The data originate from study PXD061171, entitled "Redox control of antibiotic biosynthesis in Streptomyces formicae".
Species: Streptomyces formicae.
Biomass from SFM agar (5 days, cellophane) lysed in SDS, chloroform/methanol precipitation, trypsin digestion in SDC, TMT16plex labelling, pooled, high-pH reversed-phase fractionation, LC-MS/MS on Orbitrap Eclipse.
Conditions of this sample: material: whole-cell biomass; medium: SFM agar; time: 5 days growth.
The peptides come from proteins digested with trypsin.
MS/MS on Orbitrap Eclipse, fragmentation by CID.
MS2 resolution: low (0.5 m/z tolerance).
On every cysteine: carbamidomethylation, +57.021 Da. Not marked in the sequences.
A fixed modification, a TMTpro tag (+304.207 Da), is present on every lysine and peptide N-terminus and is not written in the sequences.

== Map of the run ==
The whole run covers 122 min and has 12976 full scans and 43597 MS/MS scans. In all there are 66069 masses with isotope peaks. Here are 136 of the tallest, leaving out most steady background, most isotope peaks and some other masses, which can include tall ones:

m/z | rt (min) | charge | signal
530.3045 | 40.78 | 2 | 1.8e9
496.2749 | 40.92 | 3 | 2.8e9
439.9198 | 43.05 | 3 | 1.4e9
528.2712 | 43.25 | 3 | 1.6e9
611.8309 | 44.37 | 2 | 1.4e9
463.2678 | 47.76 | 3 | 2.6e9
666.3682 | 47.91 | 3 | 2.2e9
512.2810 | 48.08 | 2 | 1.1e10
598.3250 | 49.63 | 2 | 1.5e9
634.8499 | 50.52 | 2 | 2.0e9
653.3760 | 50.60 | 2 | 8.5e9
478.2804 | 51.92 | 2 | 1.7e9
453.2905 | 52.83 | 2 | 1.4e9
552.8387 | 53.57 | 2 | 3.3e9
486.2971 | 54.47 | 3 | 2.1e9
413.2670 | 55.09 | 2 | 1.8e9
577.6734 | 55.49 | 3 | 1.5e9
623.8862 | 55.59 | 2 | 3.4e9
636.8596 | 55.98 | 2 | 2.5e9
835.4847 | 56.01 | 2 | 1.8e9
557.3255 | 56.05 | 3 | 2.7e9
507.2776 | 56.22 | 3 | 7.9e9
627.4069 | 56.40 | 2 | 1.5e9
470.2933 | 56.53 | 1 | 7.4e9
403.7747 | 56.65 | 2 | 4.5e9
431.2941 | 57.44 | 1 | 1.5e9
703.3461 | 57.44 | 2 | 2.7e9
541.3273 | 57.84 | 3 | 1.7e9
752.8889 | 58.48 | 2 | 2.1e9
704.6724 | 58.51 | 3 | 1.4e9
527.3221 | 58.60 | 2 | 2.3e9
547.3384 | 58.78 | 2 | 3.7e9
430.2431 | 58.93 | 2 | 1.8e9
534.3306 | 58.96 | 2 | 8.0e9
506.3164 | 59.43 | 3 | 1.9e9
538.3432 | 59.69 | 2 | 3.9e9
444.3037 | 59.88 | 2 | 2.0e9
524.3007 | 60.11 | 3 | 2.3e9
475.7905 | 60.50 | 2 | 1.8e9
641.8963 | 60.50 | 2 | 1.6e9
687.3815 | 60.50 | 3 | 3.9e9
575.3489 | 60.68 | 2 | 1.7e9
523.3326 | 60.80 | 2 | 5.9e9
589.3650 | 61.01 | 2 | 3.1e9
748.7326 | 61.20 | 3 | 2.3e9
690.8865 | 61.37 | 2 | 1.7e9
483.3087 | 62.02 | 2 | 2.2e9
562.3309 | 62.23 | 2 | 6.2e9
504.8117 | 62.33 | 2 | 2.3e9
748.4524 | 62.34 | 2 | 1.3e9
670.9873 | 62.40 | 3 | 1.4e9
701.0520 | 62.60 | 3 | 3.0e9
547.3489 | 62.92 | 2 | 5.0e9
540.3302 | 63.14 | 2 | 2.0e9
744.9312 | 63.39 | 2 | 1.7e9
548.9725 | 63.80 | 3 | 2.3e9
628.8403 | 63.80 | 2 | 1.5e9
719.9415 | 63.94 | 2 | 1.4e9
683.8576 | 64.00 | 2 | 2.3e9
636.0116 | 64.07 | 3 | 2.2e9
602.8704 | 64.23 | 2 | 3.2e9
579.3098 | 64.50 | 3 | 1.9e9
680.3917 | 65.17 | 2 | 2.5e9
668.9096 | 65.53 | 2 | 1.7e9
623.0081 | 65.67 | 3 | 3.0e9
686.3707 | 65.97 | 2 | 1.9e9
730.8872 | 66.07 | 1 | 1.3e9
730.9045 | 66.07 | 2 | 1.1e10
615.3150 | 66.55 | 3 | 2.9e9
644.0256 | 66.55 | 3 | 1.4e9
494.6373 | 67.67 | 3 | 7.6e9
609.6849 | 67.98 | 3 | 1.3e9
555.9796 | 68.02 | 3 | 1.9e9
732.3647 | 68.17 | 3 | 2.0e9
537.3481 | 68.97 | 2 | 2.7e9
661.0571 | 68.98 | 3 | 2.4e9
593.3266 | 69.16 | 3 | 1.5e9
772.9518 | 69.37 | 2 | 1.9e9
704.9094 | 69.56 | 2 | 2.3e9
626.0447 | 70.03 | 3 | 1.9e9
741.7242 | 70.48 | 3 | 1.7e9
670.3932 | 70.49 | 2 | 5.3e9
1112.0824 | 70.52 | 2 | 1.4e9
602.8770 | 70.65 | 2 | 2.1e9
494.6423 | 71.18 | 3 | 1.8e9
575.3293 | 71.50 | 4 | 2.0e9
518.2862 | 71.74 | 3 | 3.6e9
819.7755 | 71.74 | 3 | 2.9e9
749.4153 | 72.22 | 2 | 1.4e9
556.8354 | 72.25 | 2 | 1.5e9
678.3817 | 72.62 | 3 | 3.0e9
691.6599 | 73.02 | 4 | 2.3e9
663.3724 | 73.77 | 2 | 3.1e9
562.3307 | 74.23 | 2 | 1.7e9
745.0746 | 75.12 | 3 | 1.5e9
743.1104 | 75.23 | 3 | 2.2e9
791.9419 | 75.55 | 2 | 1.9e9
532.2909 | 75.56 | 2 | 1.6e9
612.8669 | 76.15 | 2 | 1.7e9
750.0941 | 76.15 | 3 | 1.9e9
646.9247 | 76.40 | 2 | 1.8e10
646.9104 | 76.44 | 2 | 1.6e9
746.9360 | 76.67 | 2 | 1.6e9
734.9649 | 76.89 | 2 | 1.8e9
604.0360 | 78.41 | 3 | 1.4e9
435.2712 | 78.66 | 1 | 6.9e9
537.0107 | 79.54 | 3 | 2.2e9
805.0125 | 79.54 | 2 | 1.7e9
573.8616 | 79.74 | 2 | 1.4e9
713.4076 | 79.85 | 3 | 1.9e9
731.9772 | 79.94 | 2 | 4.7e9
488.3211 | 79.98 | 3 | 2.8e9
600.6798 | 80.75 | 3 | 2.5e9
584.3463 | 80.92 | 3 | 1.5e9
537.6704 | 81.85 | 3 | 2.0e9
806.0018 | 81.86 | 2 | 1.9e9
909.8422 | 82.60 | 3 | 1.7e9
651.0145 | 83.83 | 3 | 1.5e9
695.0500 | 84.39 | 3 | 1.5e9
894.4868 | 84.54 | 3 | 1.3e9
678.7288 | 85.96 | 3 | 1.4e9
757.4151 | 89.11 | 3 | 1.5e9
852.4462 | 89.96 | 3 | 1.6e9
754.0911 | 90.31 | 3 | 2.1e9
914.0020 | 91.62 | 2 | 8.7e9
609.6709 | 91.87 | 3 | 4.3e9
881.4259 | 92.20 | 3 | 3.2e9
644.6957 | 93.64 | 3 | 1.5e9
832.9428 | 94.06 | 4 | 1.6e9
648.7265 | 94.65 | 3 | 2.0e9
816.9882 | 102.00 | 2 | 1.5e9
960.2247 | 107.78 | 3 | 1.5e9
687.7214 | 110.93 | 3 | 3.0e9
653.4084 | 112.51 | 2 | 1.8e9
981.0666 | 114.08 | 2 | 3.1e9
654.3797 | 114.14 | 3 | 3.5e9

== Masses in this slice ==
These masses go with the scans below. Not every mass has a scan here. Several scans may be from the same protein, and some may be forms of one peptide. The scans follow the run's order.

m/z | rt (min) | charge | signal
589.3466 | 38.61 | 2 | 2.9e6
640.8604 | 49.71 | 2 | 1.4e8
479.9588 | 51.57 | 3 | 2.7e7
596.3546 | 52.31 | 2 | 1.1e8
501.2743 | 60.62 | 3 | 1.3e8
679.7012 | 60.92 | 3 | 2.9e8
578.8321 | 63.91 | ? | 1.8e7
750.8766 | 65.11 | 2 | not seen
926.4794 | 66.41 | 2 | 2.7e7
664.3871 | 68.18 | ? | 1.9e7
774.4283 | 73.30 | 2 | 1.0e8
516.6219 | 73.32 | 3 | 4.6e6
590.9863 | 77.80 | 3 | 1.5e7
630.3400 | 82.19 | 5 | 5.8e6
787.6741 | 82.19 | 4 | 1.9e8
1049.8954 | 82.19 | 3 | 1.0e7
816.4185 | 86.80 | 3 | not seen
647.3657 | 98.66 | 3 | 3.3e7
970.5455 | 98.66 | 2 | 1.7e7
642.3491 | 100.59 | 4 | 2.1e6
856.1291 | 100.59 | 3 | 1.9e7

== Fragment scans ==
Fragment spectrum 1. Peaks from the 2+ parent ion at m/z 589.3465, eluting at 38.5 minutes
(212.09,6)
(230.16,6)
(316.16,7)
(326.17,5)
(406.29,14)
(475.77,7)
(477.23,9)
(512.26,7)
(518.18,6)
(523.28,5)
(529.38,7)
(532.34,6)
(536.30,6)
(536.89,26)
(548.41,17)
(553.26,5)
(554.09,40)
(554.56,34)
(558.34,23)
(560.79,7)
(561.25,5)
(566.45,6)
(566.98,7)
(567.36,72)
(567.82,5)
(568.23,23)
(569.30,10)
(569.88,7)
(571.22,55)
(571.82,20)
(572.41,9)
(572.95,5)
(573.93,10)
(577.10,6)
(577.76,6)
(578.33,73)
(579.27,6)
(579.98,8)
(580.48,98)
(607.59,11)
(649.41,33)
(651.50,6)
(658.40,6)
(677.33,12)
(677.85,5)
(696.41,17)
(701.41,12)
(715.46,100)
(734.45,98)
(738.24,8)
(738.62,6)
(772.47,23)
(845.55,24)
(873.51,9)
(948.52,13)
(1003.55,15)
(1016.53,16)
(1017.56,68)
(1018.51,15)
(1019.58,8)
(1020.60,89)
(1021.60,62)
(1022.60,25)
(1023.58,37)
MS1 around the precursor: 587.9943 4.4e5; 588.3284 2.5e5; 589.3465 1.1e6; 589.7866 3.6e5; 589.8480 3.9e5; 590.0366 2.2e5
Best candidate: TAATPVGTR, 0.90
Peaks accounted for:
529.38: y5
701.41: y7
772.47: y8
406.29: b1
477.23: b2
548.41: b3
649.41: b4
845.55: b6
1003.55: b8
316.16: y3-NH3
512.26: y5-NH3
580.48: parent-H2O²⁺

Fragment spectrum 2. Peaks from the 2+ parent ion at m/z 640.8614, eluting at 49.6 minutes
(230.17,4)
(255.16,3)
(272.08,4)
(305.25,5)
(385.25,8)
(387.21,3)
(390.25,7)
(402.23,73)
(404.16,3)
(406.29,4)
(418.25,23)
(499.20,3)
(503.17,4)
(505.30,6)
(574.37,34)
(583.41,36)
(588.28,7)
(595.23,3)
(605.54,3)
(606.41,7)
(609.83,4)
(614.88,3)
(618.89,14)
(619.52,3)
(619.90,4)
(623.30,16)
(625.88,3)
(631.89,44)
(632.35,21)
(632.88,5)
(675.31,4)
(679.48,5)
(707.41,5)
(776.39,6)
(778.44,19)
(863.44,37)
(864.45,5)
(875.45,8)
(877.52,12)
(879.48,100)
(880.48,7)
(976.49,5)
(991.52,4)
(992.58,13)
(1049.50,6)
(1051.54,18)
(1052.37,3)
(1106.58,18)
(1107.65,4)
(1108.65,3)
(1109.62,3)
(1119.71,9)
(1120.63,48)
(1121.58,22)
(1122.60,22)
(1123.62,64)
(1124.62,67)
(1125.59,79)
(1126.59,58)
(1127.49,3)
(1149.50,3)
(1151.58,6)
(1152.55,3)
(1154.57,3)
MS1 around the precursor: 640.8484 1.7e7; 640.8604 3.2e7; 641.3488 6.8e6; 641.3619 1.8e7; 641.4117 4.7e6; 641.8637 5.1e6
Best candidate: ISTTGDLNR, 0.99
Peaks accounted for:
402.23: y3
574.37: y5
675.31: y6
776.39: y7
863.44: y8
418.25: b1
505.30: b2
606.41: b3
707.41: b4
879.48: b6
992.58: b7
1106.58: b8
272.08: y2-NH3
385.25: y3-NH3
499.20: y4-H2O
390.25: a1
679.48: a4
631.89: parent-H2O²⁺
864.45: y8 isotope
880.48: b6 isotope
1107.65: b8 isotope

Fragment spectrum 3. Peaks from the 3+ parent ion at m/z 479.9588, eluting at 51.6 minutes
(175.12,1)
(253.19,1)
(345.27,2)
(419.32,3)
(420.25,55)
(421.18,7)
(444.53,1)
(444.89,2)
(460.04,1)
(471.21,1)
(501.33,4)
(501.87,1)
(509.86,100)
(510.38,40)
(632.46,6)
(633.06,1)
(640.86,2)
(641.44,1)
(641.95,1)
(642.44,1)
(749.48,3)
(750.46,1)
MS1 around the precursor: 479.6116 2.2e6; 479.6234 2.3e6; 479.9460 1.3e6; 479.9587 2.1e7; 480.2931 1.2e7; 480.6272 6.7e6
Best candidate: DIRPLINHR, 0.30
Peaks accounted for:
749.48: y6
509.86: y8²⁺
420.25: b1
345.27: b3²⁺
632.46: b8²⁺
421.18: b1 isotope
750.46: y6 isotope

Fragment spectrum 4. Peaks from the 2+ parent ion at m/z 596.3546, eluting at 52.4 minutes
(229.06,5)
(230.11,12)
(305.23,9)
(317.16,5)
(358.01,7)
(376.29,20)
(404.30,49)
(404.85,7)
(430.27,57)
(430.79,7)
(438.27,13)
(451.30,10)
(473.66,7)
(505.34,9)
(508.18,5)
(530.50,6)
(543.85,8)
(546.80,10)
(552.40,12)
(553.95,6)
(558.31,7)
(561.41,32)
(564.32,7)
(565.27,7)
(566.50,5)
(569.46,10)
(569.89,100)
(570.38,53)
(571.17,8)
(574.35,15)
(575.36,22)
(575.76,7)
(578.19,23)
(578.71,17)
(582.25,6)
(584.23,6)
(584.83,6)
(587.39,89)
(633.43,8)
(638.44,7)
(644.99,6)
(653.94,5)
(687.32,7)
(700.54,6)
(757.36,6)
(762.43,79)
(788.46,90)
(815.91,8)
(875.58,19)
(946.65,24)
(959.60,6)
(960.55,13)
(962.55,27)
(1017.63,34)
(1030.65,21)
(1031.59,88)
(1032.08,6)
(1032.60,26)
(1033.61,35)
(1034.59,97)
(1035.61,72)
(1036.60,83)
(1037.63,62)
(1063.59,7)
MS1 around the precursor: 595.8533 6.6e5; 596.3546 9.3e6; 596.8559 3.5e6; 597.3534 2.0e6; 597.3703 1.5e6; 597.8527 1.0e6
Best candidate: VTGAELAAR, 0.99
Peaks accounted for:
317.16: y3
430.27: y4
687.32: y7
788.46: y8
404.30: b1
505.34: b2
633.43: b4
762.43: b5
875.58: b6
946.65: b7
1017.63: b8
229.06: y2-NH3
376.29: a1
587.39: parent-H2O²⁺

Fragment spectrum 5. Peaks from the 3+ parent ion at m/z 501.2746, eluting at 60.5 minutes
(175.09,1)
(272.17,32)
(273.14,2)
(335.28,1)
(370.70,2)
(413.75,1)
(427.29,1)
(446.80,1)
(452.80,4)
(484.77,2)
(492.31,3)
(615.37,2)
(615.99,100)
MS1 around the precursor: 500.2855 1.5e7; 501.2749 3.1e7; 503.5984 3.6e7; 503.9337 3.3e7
Best candidate: GAVHAIDFDPR, 0.99
Peaks accounted for:
272.17: y2
615.99: b9²⁺

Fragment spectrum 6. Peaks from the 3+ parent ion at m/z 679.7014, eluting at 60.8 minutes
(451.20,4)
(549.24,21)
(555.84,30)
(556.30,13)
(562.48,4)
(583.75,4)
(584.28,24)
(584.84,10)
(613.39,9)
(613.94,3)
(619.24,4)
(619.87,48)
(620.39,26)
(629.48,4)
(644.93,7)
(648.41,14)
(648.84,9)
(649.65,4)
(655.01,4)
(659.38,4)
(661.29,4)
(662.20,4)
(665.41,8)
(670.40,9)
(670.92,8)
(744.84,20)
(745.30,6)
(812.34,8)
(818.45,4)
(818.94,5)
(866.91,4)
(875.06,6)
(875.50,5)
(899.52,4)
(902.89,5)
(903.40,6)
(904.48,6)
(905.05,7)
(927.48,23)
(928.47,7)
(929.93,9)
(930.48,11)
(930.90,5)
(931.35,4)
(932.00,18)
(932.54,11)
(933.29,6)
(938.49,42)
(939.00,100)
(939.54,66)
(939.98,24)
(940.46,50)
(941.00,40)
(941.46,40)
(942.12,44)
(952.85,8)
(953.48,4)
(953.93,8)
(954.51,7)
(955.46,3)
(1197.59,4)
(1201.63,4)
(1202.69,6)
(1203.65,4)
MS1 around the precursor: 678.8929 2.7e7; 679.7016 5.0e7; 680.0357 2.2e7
Best candidate: NYTEDKEFLNR, 0.85
Peaks accounted for:
549.24: y4
555.84: y6²⁺
613.39: y7²⁺
812.34: b4
927.48: b5
744.84: b7²⁺
818.45: b8²⁺
875.06: b9²⁺
932.00: b10²⁺
665.41: b3-H2O
928.47: b5 isotope

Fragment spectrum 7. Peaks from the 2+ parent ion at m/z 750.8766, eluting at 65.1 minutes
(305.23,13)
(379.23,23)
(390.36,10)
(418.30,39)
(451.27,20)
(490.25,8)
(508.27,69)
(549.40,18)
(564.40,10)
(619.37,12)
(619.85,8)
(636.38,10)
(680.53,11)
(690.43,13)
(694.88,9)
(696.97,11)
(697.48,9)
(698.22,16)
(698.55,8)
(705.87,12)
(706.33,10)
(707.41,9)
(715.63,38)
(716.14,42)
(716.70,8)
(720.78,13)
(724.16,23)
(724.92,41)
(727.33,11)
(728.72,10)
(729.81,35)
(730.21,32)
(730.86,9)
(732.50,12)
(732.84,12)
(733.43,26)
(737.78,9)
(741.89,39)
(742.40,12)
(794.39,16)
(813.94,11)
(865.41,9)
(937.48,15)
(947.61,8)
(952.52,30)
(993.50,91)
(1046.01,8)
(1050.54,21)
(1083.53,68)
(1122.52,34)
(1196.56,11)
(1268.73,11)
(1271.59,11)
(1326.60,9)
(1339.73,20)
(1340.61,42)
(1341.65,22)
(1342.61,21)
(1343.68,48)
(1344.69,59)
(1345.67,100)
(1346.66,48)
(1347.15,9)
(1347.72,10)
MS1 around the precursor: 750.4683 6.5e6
Best candidate: LMSAGGGDEFGR, 0.99
Peaks accounted for:
379.23: y3
508.27: y4
794.39: y8
865.41: y9
952.52: y10
1083.53: y11
418.30: b1
549.40: b2
636.38: b3
707.41: b4
993.50: b8
1122.52: b9
1326.60: b11
490.25: y4-H2O
390.36: a1
741.89: parent-H2O²⁺

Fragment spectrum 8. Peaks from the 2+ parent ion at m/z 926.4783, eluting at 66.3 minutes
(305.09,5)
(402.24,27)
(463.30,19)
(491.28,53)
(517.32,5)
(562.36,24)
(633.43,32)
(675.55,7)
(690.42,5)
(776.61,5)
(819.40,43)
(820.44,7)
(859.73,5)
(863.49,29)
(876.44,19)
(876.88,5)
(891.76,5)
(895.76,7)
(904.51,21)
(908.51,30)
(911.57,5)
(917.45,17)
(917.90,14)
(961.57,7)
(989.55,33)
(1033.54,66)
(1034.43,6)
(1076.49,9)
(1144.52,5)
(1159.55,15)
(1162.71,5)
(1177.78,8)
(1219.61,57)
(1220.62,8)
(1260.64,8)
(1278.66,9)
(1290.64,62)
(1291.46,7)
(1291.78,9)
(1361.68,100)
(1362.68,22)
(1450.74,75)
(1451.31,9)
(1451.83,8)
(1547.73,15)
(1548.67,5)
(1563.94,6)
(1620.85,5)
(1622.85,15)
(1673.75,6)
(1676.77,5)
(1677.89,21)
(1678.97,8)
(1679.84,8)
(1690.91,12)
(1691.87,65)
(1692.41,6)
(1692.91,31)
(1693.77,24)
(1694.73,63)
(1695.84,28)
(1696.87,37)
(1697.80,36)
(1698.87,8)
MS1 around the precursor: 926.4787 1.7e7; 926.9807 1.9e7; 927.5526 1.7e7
Compared with scan 2, the neutral mass is about 571.23 Da heavier. Recurring here: scan 2's y3, y6 and y8. Moved by the same mass: scan 2's b1 to 989.55 (b7 here), b2 to 1076.49 (b8 here), b3 to 1177.78 (b9 here), b4 to 1278.66 (b10 here), b6 to 1450.74 (b12 here).
Best candidate: WAAGEGISTTGDLNR, 0.99
Peaks accounted for:
402.24: y3
517.32: y4
675.55: y6
863.49: y8
1033.54: y10
1162.71: y11
1219.61: y12
1290.64: y13
1361.68: y14
491.28: b1
562.36: b2
633.43: b3
690.42: b4
819.40: b5
876.44: b6
989.55: b7
1076.49: b8
1177.78: b9
1278.66: b10
1450.74: b12
1563.94: b13
1677.89: b14
1144.52: y11-H2O
1159.55: b9-H2O
1260.64: b10-H2O
463.30: a1
961.57: a7
917.45: parent-H2O²⁺
820.44: b5 isotope
1034.43: y10 isotope
1220.62: y12 isotope
1291.46: y13 isotope
1362.68: y14 isotope
1678.97: b14 isotope

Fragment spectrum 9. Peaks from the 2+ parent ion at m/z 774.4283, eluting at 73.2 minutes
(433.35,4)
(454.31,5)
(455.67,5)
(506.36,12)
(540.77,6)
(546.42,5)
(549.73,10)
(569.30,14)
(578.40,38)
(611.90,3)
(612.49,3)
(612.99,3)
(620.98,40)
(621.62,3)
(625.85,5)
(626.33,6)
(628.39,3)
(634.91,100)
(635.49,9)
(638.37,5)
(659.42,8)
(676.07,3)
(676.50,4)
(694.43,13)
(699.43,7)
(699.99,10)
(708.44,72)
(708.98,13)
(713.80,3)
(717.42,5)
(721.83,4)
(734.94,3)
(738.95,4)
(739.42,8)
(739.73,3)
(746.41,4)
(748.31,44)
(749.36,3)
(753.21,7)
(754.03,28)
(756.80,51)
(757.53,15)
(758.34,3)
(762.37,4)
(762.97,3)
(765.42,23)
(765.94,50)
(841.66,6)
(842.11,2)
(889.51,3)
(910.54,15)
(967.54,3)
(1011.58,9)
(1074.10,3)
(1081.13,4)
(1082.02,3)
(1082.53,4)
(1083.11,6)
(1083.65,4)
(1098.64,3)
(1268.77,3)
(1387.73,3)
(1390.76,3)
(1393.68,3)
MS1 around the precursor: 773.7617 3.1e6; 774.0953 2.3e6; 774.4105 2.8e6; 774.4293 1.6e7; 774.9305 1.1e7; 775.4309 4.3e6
Best candidate: QLLNHTSGIFN, 0.99
Peaks accounted for:
638.37: y6
889.51: y8
546.42: b2
659.42: b3
910.54: b5
1011.58: b6
506.36: b6²⁺
578.40: b8²⁺
1268.77: b9
634.91: b9²⁺
708.44: b10²⁺
765.42: parent-H2O²⁺

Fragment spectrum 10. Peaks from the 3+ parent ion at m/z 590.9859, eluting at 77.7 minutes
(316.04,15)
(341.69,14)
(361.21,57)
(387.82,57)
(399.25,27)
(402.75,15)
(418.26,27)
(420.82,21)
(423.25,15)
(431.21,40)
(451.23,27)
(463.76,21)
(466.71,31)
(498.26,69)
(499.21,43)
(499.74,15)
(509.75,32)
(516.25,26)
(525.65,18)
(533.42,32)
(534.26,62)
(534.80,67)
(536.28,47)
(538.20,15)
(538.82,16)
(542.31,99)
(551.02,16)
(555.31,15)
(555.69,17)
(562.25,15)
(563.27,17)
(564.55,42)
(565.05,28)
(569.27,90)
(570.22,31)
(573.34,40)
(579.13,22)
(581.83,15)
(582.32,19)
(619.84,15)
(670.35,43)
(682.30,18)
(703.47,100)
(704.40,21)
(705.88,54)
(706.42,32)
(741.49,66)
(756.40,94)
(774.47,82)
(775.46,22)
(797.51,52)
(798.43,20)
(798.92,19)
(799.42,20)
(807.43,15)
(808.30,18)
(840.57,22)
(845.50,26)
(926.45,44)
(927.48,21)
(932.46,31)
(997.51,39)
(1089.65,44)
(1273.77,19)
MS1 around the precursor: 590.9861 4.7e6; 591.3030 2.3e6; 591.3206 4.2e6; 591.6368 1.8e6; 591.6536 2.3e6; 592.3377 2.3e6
Best candidate: LN(+0.98)GIAAEDIAHWR, 0.98
Peaks accounted for:
361.21: y2
498.26: y3
569.27: y4
682.30: y5
341.69: y5²⁺
797.51: y6
399.25: y6²⁺
926.45: y7
463.76: y7²⁺
997.51: y8
499.74: y8²⁺
534.80: y9²⁺
619.84: y11²⁺
418.26: b1
533.42: b2
703.47: b4
774.47: b5
845.50: b6
423.25: b6²⁺
1089.65: b8
1273.77: b10
705.88: b11²⁺
798.92: b12²⁺
582.32: y10-H2O²⁺
516.25: b2-NH3
573.34: b3-NH3
536.28: b8-H2O²⁺
570.22: y4 isotope
704.40: b4 isotope
775.46: b5 isotope
798.43: y6 isotope
927.48: y7 isotope

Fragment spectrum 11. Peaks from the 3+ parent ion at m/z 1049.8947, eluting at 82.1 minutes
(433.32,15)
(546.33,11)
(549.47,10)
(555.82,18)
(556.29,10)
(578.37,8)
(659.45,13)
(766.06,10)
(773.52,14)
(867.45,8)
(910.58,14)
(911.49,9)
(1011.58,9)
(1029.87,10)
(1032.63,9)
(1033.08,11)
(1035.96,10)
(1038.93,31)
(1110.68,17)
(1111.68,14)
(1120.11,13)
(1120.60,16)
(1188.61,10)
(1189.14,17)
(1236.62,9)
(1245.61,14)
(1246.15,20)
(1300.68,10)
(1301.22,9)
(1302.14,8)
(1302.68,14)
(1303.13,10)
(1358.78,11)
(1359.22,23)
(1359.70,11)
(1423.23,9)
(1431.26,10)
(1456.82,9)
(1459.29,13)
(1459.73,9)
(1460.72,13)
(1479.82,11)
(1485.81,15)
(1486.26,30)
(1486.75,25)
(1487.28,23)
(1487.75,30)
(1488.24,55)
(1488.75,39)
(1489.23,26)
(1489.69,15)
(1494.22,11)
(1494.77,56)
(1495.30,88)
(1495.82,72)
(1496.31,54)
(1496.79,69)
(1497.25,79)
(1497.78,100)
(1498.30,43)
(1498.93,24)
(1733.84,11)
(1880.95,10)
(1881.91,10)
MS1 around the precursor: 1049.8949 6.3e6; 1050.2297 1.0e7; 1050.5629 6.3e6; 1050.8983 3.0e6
Compared with scan 6, the neutral mass is about 1110.58 Da heavier. Shared peaks include that scan's y4 and y6²⁺. Moved by the same mass, divided by the ion's charge: that scan's b10²⁺ to 1487.75 (b20²⁺ here).
Best candidate: QLLNHTSGIFNYTEDKEFLNR, 0.90
Peaks accounted for:
549.47: y4
1110.68: y6
555.82: y6²⁺
1245.61: y18²⁺
433.32: b1
546.33: b2
659.45: b3
773.52: b4
910.58: b5
1011.58: b6
1300.68: b17²⁺
1487.75: b20²⁺
578.37: b8²⁺ or y11³⁺
911.49: b5 isotope
1111.68: y6 isotope

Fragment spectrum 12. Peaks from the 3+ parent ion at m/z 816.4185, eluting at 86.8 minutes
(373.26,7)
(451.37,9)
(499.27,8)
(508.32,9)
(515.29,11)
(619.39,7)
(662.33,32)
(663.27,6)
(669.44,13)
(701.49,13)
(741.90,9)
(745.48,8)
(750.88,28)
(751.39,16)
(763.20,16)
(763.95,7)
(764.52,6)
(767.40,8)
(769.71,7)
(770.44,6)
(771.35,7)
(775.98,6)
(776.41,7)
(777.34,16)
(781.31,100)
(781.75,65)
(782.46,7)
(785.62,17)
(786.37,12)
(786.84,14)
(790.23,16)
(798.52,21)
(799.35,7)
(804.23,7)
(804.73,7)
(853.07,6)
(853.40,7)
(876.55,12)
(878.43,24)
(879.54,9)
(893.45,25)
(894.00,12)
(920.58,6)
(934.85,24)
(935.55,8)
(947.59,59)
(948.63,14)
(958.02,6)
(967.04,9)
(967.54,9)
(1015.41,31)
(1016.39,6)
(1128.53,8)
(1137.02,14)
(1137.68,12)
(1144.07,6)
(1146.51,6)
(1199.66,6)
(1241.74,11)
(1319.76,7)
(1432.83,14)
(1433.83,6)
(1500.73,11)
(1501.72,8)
Best candidate: QWGSIAPGFALHTDFPGADR, 0.99
Peaks accounted for:
515.29: y5
662.33: y6
777.34: y7
878.43: y8
1015.41: y9
508.32: y9²⁺
1128.53: y10
1199.66: y11
1500.73: y14
750.88: y14²⁺
786.37: y15²⁺
619.39: b2
876.55: b5
947.59: b6
1319.76: b10
1432.83: b11
785.62: b12²⁺
893.45: b14²⁺
967.04: b15²⁺
1137.02: b19²⁺
741.90: y14-H2O²⁺
745.48: b4-H2O
776.41: b12-H2O²⁺
958.02: b15-H2O²⁺
663.27: y6 isotope
879.54: y8 isotope
948.63: b6 isotope
1016.39: y9 isotope
1433.83: b11 isotope
1501.72: y14 isotope

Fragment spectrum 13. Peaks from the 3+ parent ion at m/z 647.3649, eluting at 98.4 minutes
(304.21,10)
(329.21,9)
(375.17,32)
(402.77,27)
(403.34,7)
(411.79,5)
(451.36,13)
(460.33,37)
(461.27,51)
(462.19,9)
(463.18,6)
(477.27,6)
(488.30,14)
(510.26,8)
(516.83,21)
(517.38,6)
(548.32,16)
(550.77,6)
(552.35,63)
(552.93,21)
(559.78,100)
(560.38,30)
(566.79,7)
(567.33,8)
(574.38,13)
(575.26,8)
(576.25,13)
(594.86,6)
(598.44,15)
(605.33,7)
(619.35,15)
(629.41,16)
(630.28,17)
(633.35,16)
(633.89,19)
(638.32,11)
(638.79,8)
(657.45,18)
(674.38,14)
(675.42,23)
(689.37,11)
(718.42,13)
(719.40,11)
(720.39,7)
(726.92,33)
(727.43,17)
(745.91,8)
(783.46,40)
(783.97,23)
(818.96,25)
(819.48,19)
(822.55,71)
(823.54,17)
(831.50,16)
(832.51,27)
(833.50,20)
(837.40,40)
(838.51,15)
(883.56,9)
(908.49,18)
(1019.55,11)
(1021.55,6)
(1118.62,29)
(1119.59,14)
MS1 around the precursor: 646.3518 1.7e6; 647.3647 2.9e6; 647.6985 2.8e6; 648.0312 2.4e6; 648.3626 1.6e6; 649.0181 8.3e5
Best candidate: GIVTFPLAYDALAER, 0.99
Peaks accounted for:
304.21: y2
375.17: y3
488.30: y4
674.38: y6
837.40: y7
908.49: y8
1021.55: y9
1118.62: y10
559.78: y10²⁺
633.35: y11²⁺
574.38: b3
675.42: b4
822.55: b5
411.79: b5²⁺
460.33: b6²⁺
516.83: b7²⁺
552.35: b8²⁺
726.92: b11²⁺
783.46: b12²⁺
818.96: b13²⁺
883.56: b14²⁺
550.77: y10-H2O²⁺
657.45: b4-H2O or y6-NH3
823.54: b5 isotope
838.51: y7 isotope
1119.59: y10 isotope

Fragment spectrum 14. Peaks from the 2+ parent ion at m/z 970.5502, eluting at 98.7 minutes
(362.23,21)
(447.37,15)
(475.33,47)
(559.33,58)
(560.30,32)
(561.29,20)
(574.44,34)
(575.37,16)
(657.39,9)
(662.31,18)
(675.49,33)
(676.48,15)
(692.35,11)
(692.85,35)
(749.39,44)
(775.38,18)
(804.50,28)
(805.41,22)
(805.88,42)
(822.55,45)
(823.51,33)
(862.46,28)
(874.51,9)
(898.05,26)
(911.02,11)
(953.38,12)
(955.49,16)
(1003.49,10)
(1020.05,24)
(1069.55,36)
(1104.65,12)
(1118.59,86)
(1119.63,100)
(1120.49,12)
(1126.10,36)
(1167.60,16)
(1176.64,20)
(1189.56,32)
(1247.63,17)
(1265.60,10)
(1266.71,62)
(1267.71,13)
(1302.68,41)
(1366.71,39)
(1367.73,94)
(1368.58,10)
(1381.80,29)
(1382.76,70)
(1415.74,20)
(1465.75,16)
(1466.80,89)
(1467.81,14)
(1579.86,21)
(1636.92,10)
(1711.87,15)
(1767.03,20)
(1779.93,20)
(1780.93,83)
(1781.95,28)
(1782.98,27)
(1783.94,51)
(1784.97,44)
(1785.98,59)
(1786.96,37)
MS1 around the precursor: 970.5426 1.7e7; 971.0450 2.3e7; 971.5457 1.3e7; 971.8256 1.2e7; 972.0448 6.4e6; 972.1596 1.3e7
The same neutral mass as scan 13, in a different charge state and at about the same time. Recurring here: scan 13's b3, b4, b5 and y10.
Best candidate: GIVTFPLAYDALAER, 0.90
Peaks accounted for:
559.33: y5
1118.59: y10
1265.60: y11
1366.71: y12
1465.75: y13
362.23: b1
475.33: b2
574.44: b3
675.49: b4
822.55: b5
1266.71: b9
1381.80: b10
1636.92: b13
1003.49: y9-H2O
1247.63: y11-H2O
657.39: b4-H2O
804.50: b5-H2O
447.37: a2
575.37: b3 isotope
676.48: b4 isotope
1267.71: b9 isotope

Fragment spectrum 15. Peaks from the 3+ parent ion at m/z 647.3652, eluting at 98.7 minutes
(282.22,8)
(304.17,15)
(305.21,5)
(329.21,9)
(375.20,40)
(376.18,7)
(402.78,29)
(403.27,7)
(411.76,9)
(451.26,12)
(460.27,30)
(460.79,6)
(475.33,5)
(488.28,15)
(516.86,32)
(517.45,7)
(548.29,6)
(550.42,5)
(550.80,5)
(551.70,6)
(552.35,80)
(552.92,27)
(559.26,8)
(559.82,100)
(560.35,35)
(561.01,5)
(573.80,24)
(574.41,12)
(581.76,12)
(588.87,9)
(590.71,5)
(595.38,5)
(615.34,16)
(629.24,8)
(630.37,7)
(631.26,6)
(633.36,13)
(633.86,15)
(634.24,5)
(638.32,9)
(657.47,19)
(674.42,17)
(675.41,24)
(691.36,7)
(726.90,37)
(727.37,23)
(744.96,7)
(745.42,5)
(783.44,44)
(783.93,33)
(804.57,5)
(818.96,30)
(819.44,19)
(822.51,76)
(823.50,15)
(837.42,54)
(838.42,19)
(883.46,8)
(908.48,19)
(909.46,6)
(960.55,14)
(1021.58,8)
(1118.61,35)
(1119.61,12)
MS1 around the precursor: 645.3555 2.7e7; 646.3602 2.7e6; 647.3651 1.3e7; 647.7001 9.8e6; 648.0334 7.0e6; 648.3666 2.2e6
The same precursor as scan 13 and at about the same time. Shared peaks include that scan's y4, y6, y7, y8, y9, y10, y10²⁺ and y11²⁺.
Best candidate: GIVTFPLAYDALAER, 0.99
Peaks accounted for:
304.17: y2
375.20: y3
488.28: y4
559.26: y5
674.42: y6
837.42: y7
908.48: y8
1021.58: y9
1118.61: y10
559.82: y10²⁺
633.36: y11²⁺
475.33: b2
574.41: b3
675.41: b4
822.51: b5
411.76: b5²⁺
460.27: b6²⁺
516.86: b7²⁺
552.35: b8²⁺
691.36: b10²⁺
726.90: b11²⁺
783.44: b12²⁺
818.96: b13²⁺
883.46: b14²⁺
550.80: y10-H2O²⁺
657.47: b4-H2O
804.57: b5-H2O
376.18: y3 isotope
823.50: b5 isotope
838.42: y7 isotope
909.46: y8 isotope
1119.61: y10 isotope

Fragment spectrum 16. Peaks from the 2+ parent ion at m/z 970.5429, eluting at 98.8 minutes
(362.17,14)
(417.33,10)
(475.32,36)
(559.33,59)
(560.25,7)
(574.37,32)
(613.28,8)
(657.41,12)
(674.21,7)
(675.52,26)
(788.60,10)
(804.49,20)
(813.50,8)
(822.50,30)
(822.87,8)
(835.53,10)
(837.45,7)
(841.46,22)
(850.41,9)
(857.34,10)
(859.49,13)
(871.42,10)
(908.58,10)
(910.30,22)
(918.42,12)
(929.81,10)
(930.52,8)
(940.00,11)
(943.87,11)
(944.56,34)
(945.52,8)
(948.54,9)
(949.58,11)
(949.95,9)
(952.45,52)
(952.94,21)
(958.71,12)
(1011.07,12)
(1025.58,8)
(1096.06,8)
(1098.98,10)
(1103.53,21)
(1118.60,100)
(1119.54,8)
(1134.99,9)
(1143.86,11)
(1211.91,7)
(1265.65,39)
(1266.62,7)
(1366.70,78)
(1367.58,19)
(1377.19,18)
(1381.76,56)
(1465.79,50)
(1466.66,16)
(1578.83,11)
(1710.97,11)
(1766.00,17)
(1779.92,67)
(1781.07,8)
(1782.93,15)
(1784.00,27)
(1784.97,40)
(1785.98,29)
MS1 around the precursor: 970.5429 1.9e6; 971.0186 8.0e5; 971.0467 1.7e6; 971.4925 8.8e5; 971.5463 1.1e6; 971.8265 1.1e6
Same neutral mass as scan 13, in a different charge state and at about the same time. Recurring here: scan 13's b3, b4, b5, y6, y7, y8 and y10.
Best candidate: GIVTFPLAYDALAER, 0.99
Peaks accounted for:
559.33: y5
674.21: y6
837.45: y7
908.58: y8
1118.60: y10
1265.65: y11
1366.70: y12
1465.79: y13
1578.83: y14
362.17: b1
475.32: b2
574.37: b3
675.52: b4
822.50: b5
1103.53: b8
1381.76: b10
1766.00: b14
657.41: b4-H2O
804.49: b5-H2O
560.25: y5 isotope
1119.54: y10 isotope
1367.58: y12 isotope
1466.66: y13 isotope

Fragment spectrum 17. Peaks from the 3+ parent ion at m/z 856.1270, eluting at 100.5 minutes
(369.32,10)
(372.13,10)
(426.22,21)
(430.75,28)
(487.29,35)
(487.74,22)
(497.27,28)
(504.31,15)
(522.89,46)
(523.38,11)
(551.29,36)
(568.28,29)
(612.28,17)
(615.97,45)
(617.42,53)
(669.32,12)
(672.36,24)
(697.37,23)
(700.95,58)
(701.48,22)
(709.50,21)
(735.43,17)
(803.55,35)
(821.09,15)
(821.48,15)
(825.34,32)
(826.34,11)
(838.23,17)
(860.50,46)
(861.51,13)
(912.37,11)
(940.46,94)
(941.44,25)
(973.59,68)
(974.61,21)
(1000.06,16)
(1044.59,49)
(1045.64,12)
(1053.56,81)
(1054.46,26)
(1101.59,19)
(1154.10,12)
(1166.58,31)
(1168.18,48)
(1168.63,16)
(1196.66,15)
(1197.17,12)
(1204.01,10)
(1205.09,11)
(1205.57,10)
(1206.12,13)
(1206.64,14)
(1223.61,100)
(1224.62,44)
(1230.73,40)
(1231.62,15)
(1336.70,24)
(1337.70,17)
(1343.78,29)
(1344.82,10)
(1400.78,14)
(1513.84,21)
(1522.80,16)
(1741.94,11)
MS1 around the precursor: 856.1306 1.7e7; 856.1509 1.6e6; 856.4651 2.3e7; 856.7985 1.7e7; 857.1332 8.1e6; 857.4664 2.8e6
Best candidate: QALWGLAGELGLIDQEAAGHGR, 0.99
Peaks accounted for:
369.32: y3
426.22: y4
497.27: y5
568.28: y6
697.37: y7
825.34: y8
940.46: y9
1053.56: y10
1166.58: y11
1223.61: y12
612.28: y12²⁺
1336.70: y13
669.32: y13²⁺
1522.80: y15
504.31: b2
617.42: b3
803.55: b4
860.50: b5
430.75: b5²⁺
973.59: b6
1044.59: b7
522.89: b7²⁺
1101.59: b8
1230.73: b9
615.97: b9²⁺
1343.78: b10
672.36: b10²⁺
1400.78: b11
700.95: b11²⁺
1513.84: b12
1741.94: b14
1000.06: b16²⁺
1168.18: b20²⁺
1196.66: b21²⁺
1205.57: y12-H2O
1206.64: y12-NH3
487.29: b2-NH3 or b6²⁺
551.29: y6-NH3 or b8²⁺
826.34: y8 isotope
861.51: b5 isotope
941.44: y9 isotope
974.61: b6 isotope
1045.64: b7 isotope
1054.46: y10 isotope
1224.62: y12 isotope
1231.62: b9 isotope
1337.70: y13 isotope
1344.82: b10 isotope

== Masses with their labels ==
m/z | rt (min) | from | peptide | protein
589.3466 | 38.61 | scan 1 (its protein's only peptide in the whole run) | TAATPVGTR | HTH lysR-type domain-containing protein (A0A291Q1L6) (rests on one peptide)
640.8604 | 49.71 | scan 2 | ISTTGDLNR | D-alanyl-D-alanine carboxypeptidase (A0A291Q7J8)
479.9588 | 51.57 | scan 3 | DIRPLINHR (only a guess) | PAS domain-containing protein (A0A291QK52), if the peptide is right
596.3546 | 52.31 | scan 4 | VTGAELAAR | PAS domain-containing protein (A0A291QK52)
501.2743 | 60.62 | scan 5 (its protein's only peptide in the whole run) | GAVHAIDFDPR | EhpF (A0A291QKJ4) (rests on one peptide)
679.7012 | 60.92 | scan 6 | NYTEDKEFLNR | D-alanyl-D-alanine carboxypeptidase (A0A291Q7J8)
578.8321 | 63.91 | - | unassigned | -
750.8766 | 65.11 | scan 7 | LMSAGGGDEFGR | PAS domain-containing protein (A0A291QK52)
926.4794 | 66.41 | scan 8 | WAAGEGISTTGDLNR | D-alanyl-D-alanine carboxypeptidase (A0A291Q7J8)
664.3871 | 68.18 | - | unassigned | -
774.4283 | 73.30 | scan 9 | QLLNHTSGIFN | D-alanyl-D-alanine carboxypeptidase (A0A291Q7J8)
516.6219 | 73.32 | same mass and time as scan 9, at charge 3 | QLLNHTSGIFN | D-alanyl-D-alanine carboxypeptidase (A0A291Q7J8)
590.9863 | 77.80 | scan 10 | LN(+0.98)GIAAEDIAHWR | PAS domain-containing protein (A0A291QK52)
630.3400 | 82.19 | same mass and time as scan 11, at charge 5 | QLLNHTSGIFNYTEDKEFLNR | D-alanyl-D-alanine carboxypeptidase (A0A291Q7J8)
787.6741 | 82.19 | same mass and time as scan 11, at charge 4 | QLLNHTSGIFNYTEDKEFLNR | D-alanyl-D-alanine carboxypeptidase (A0A291Q7J8)
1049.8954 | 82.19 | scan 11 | QLLNHTSGIFNYTEDKEFLNR | D-alanyl-D-alanine carboxypeptidase (A0A291Q7J8)
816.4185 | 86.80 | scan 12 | QWGSIAPGFALHTDFPGADR | PAS domain-containing protein (A0A291QK52)
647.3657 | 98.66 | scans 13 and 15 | GIVTFPLAYDALAER | Putative septum site-determining protein (A0A291QF65)
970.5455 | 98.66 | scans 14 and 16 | GIVTFPLAYDALAER | Putative septum site-determining protein (A0A291QF65)
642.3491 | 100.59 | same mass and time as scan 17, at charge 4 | QALWGLAGELGLIDQEAAGHGR | Putative septum site-determining protein (A0A291QF65)
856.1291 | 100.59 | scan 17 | QALWGLAGELGLIDQEAAGHGR | Putative septum site-determining protein (A0A291QF65)

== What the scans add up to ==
- Scans 2, 6, 8, 9 and 11: 5 peptides of D-alanyl-D-alanine carboxypeptidase (KY5_2683c, A0A291Q7J8). These scans cover residues 137-157 and 273-287 of its 396 residues.
- Scans 4, 7, 10 and 12: 4 peptides of PAS domain-containing protein (KY5_6797, A0A291QK52). These scans cover residues 166-185, 442-450, 697-709 and 784-795 of its 827 residues. Scan 3 may belong here too.
- Scans 13, 14, 15, 16 and 17: 2 peptides of Putative septum site-determining protein (KY5_5138, A0A291QF65). These scans cover residues 108-122 and 384-405 of its 541 residues.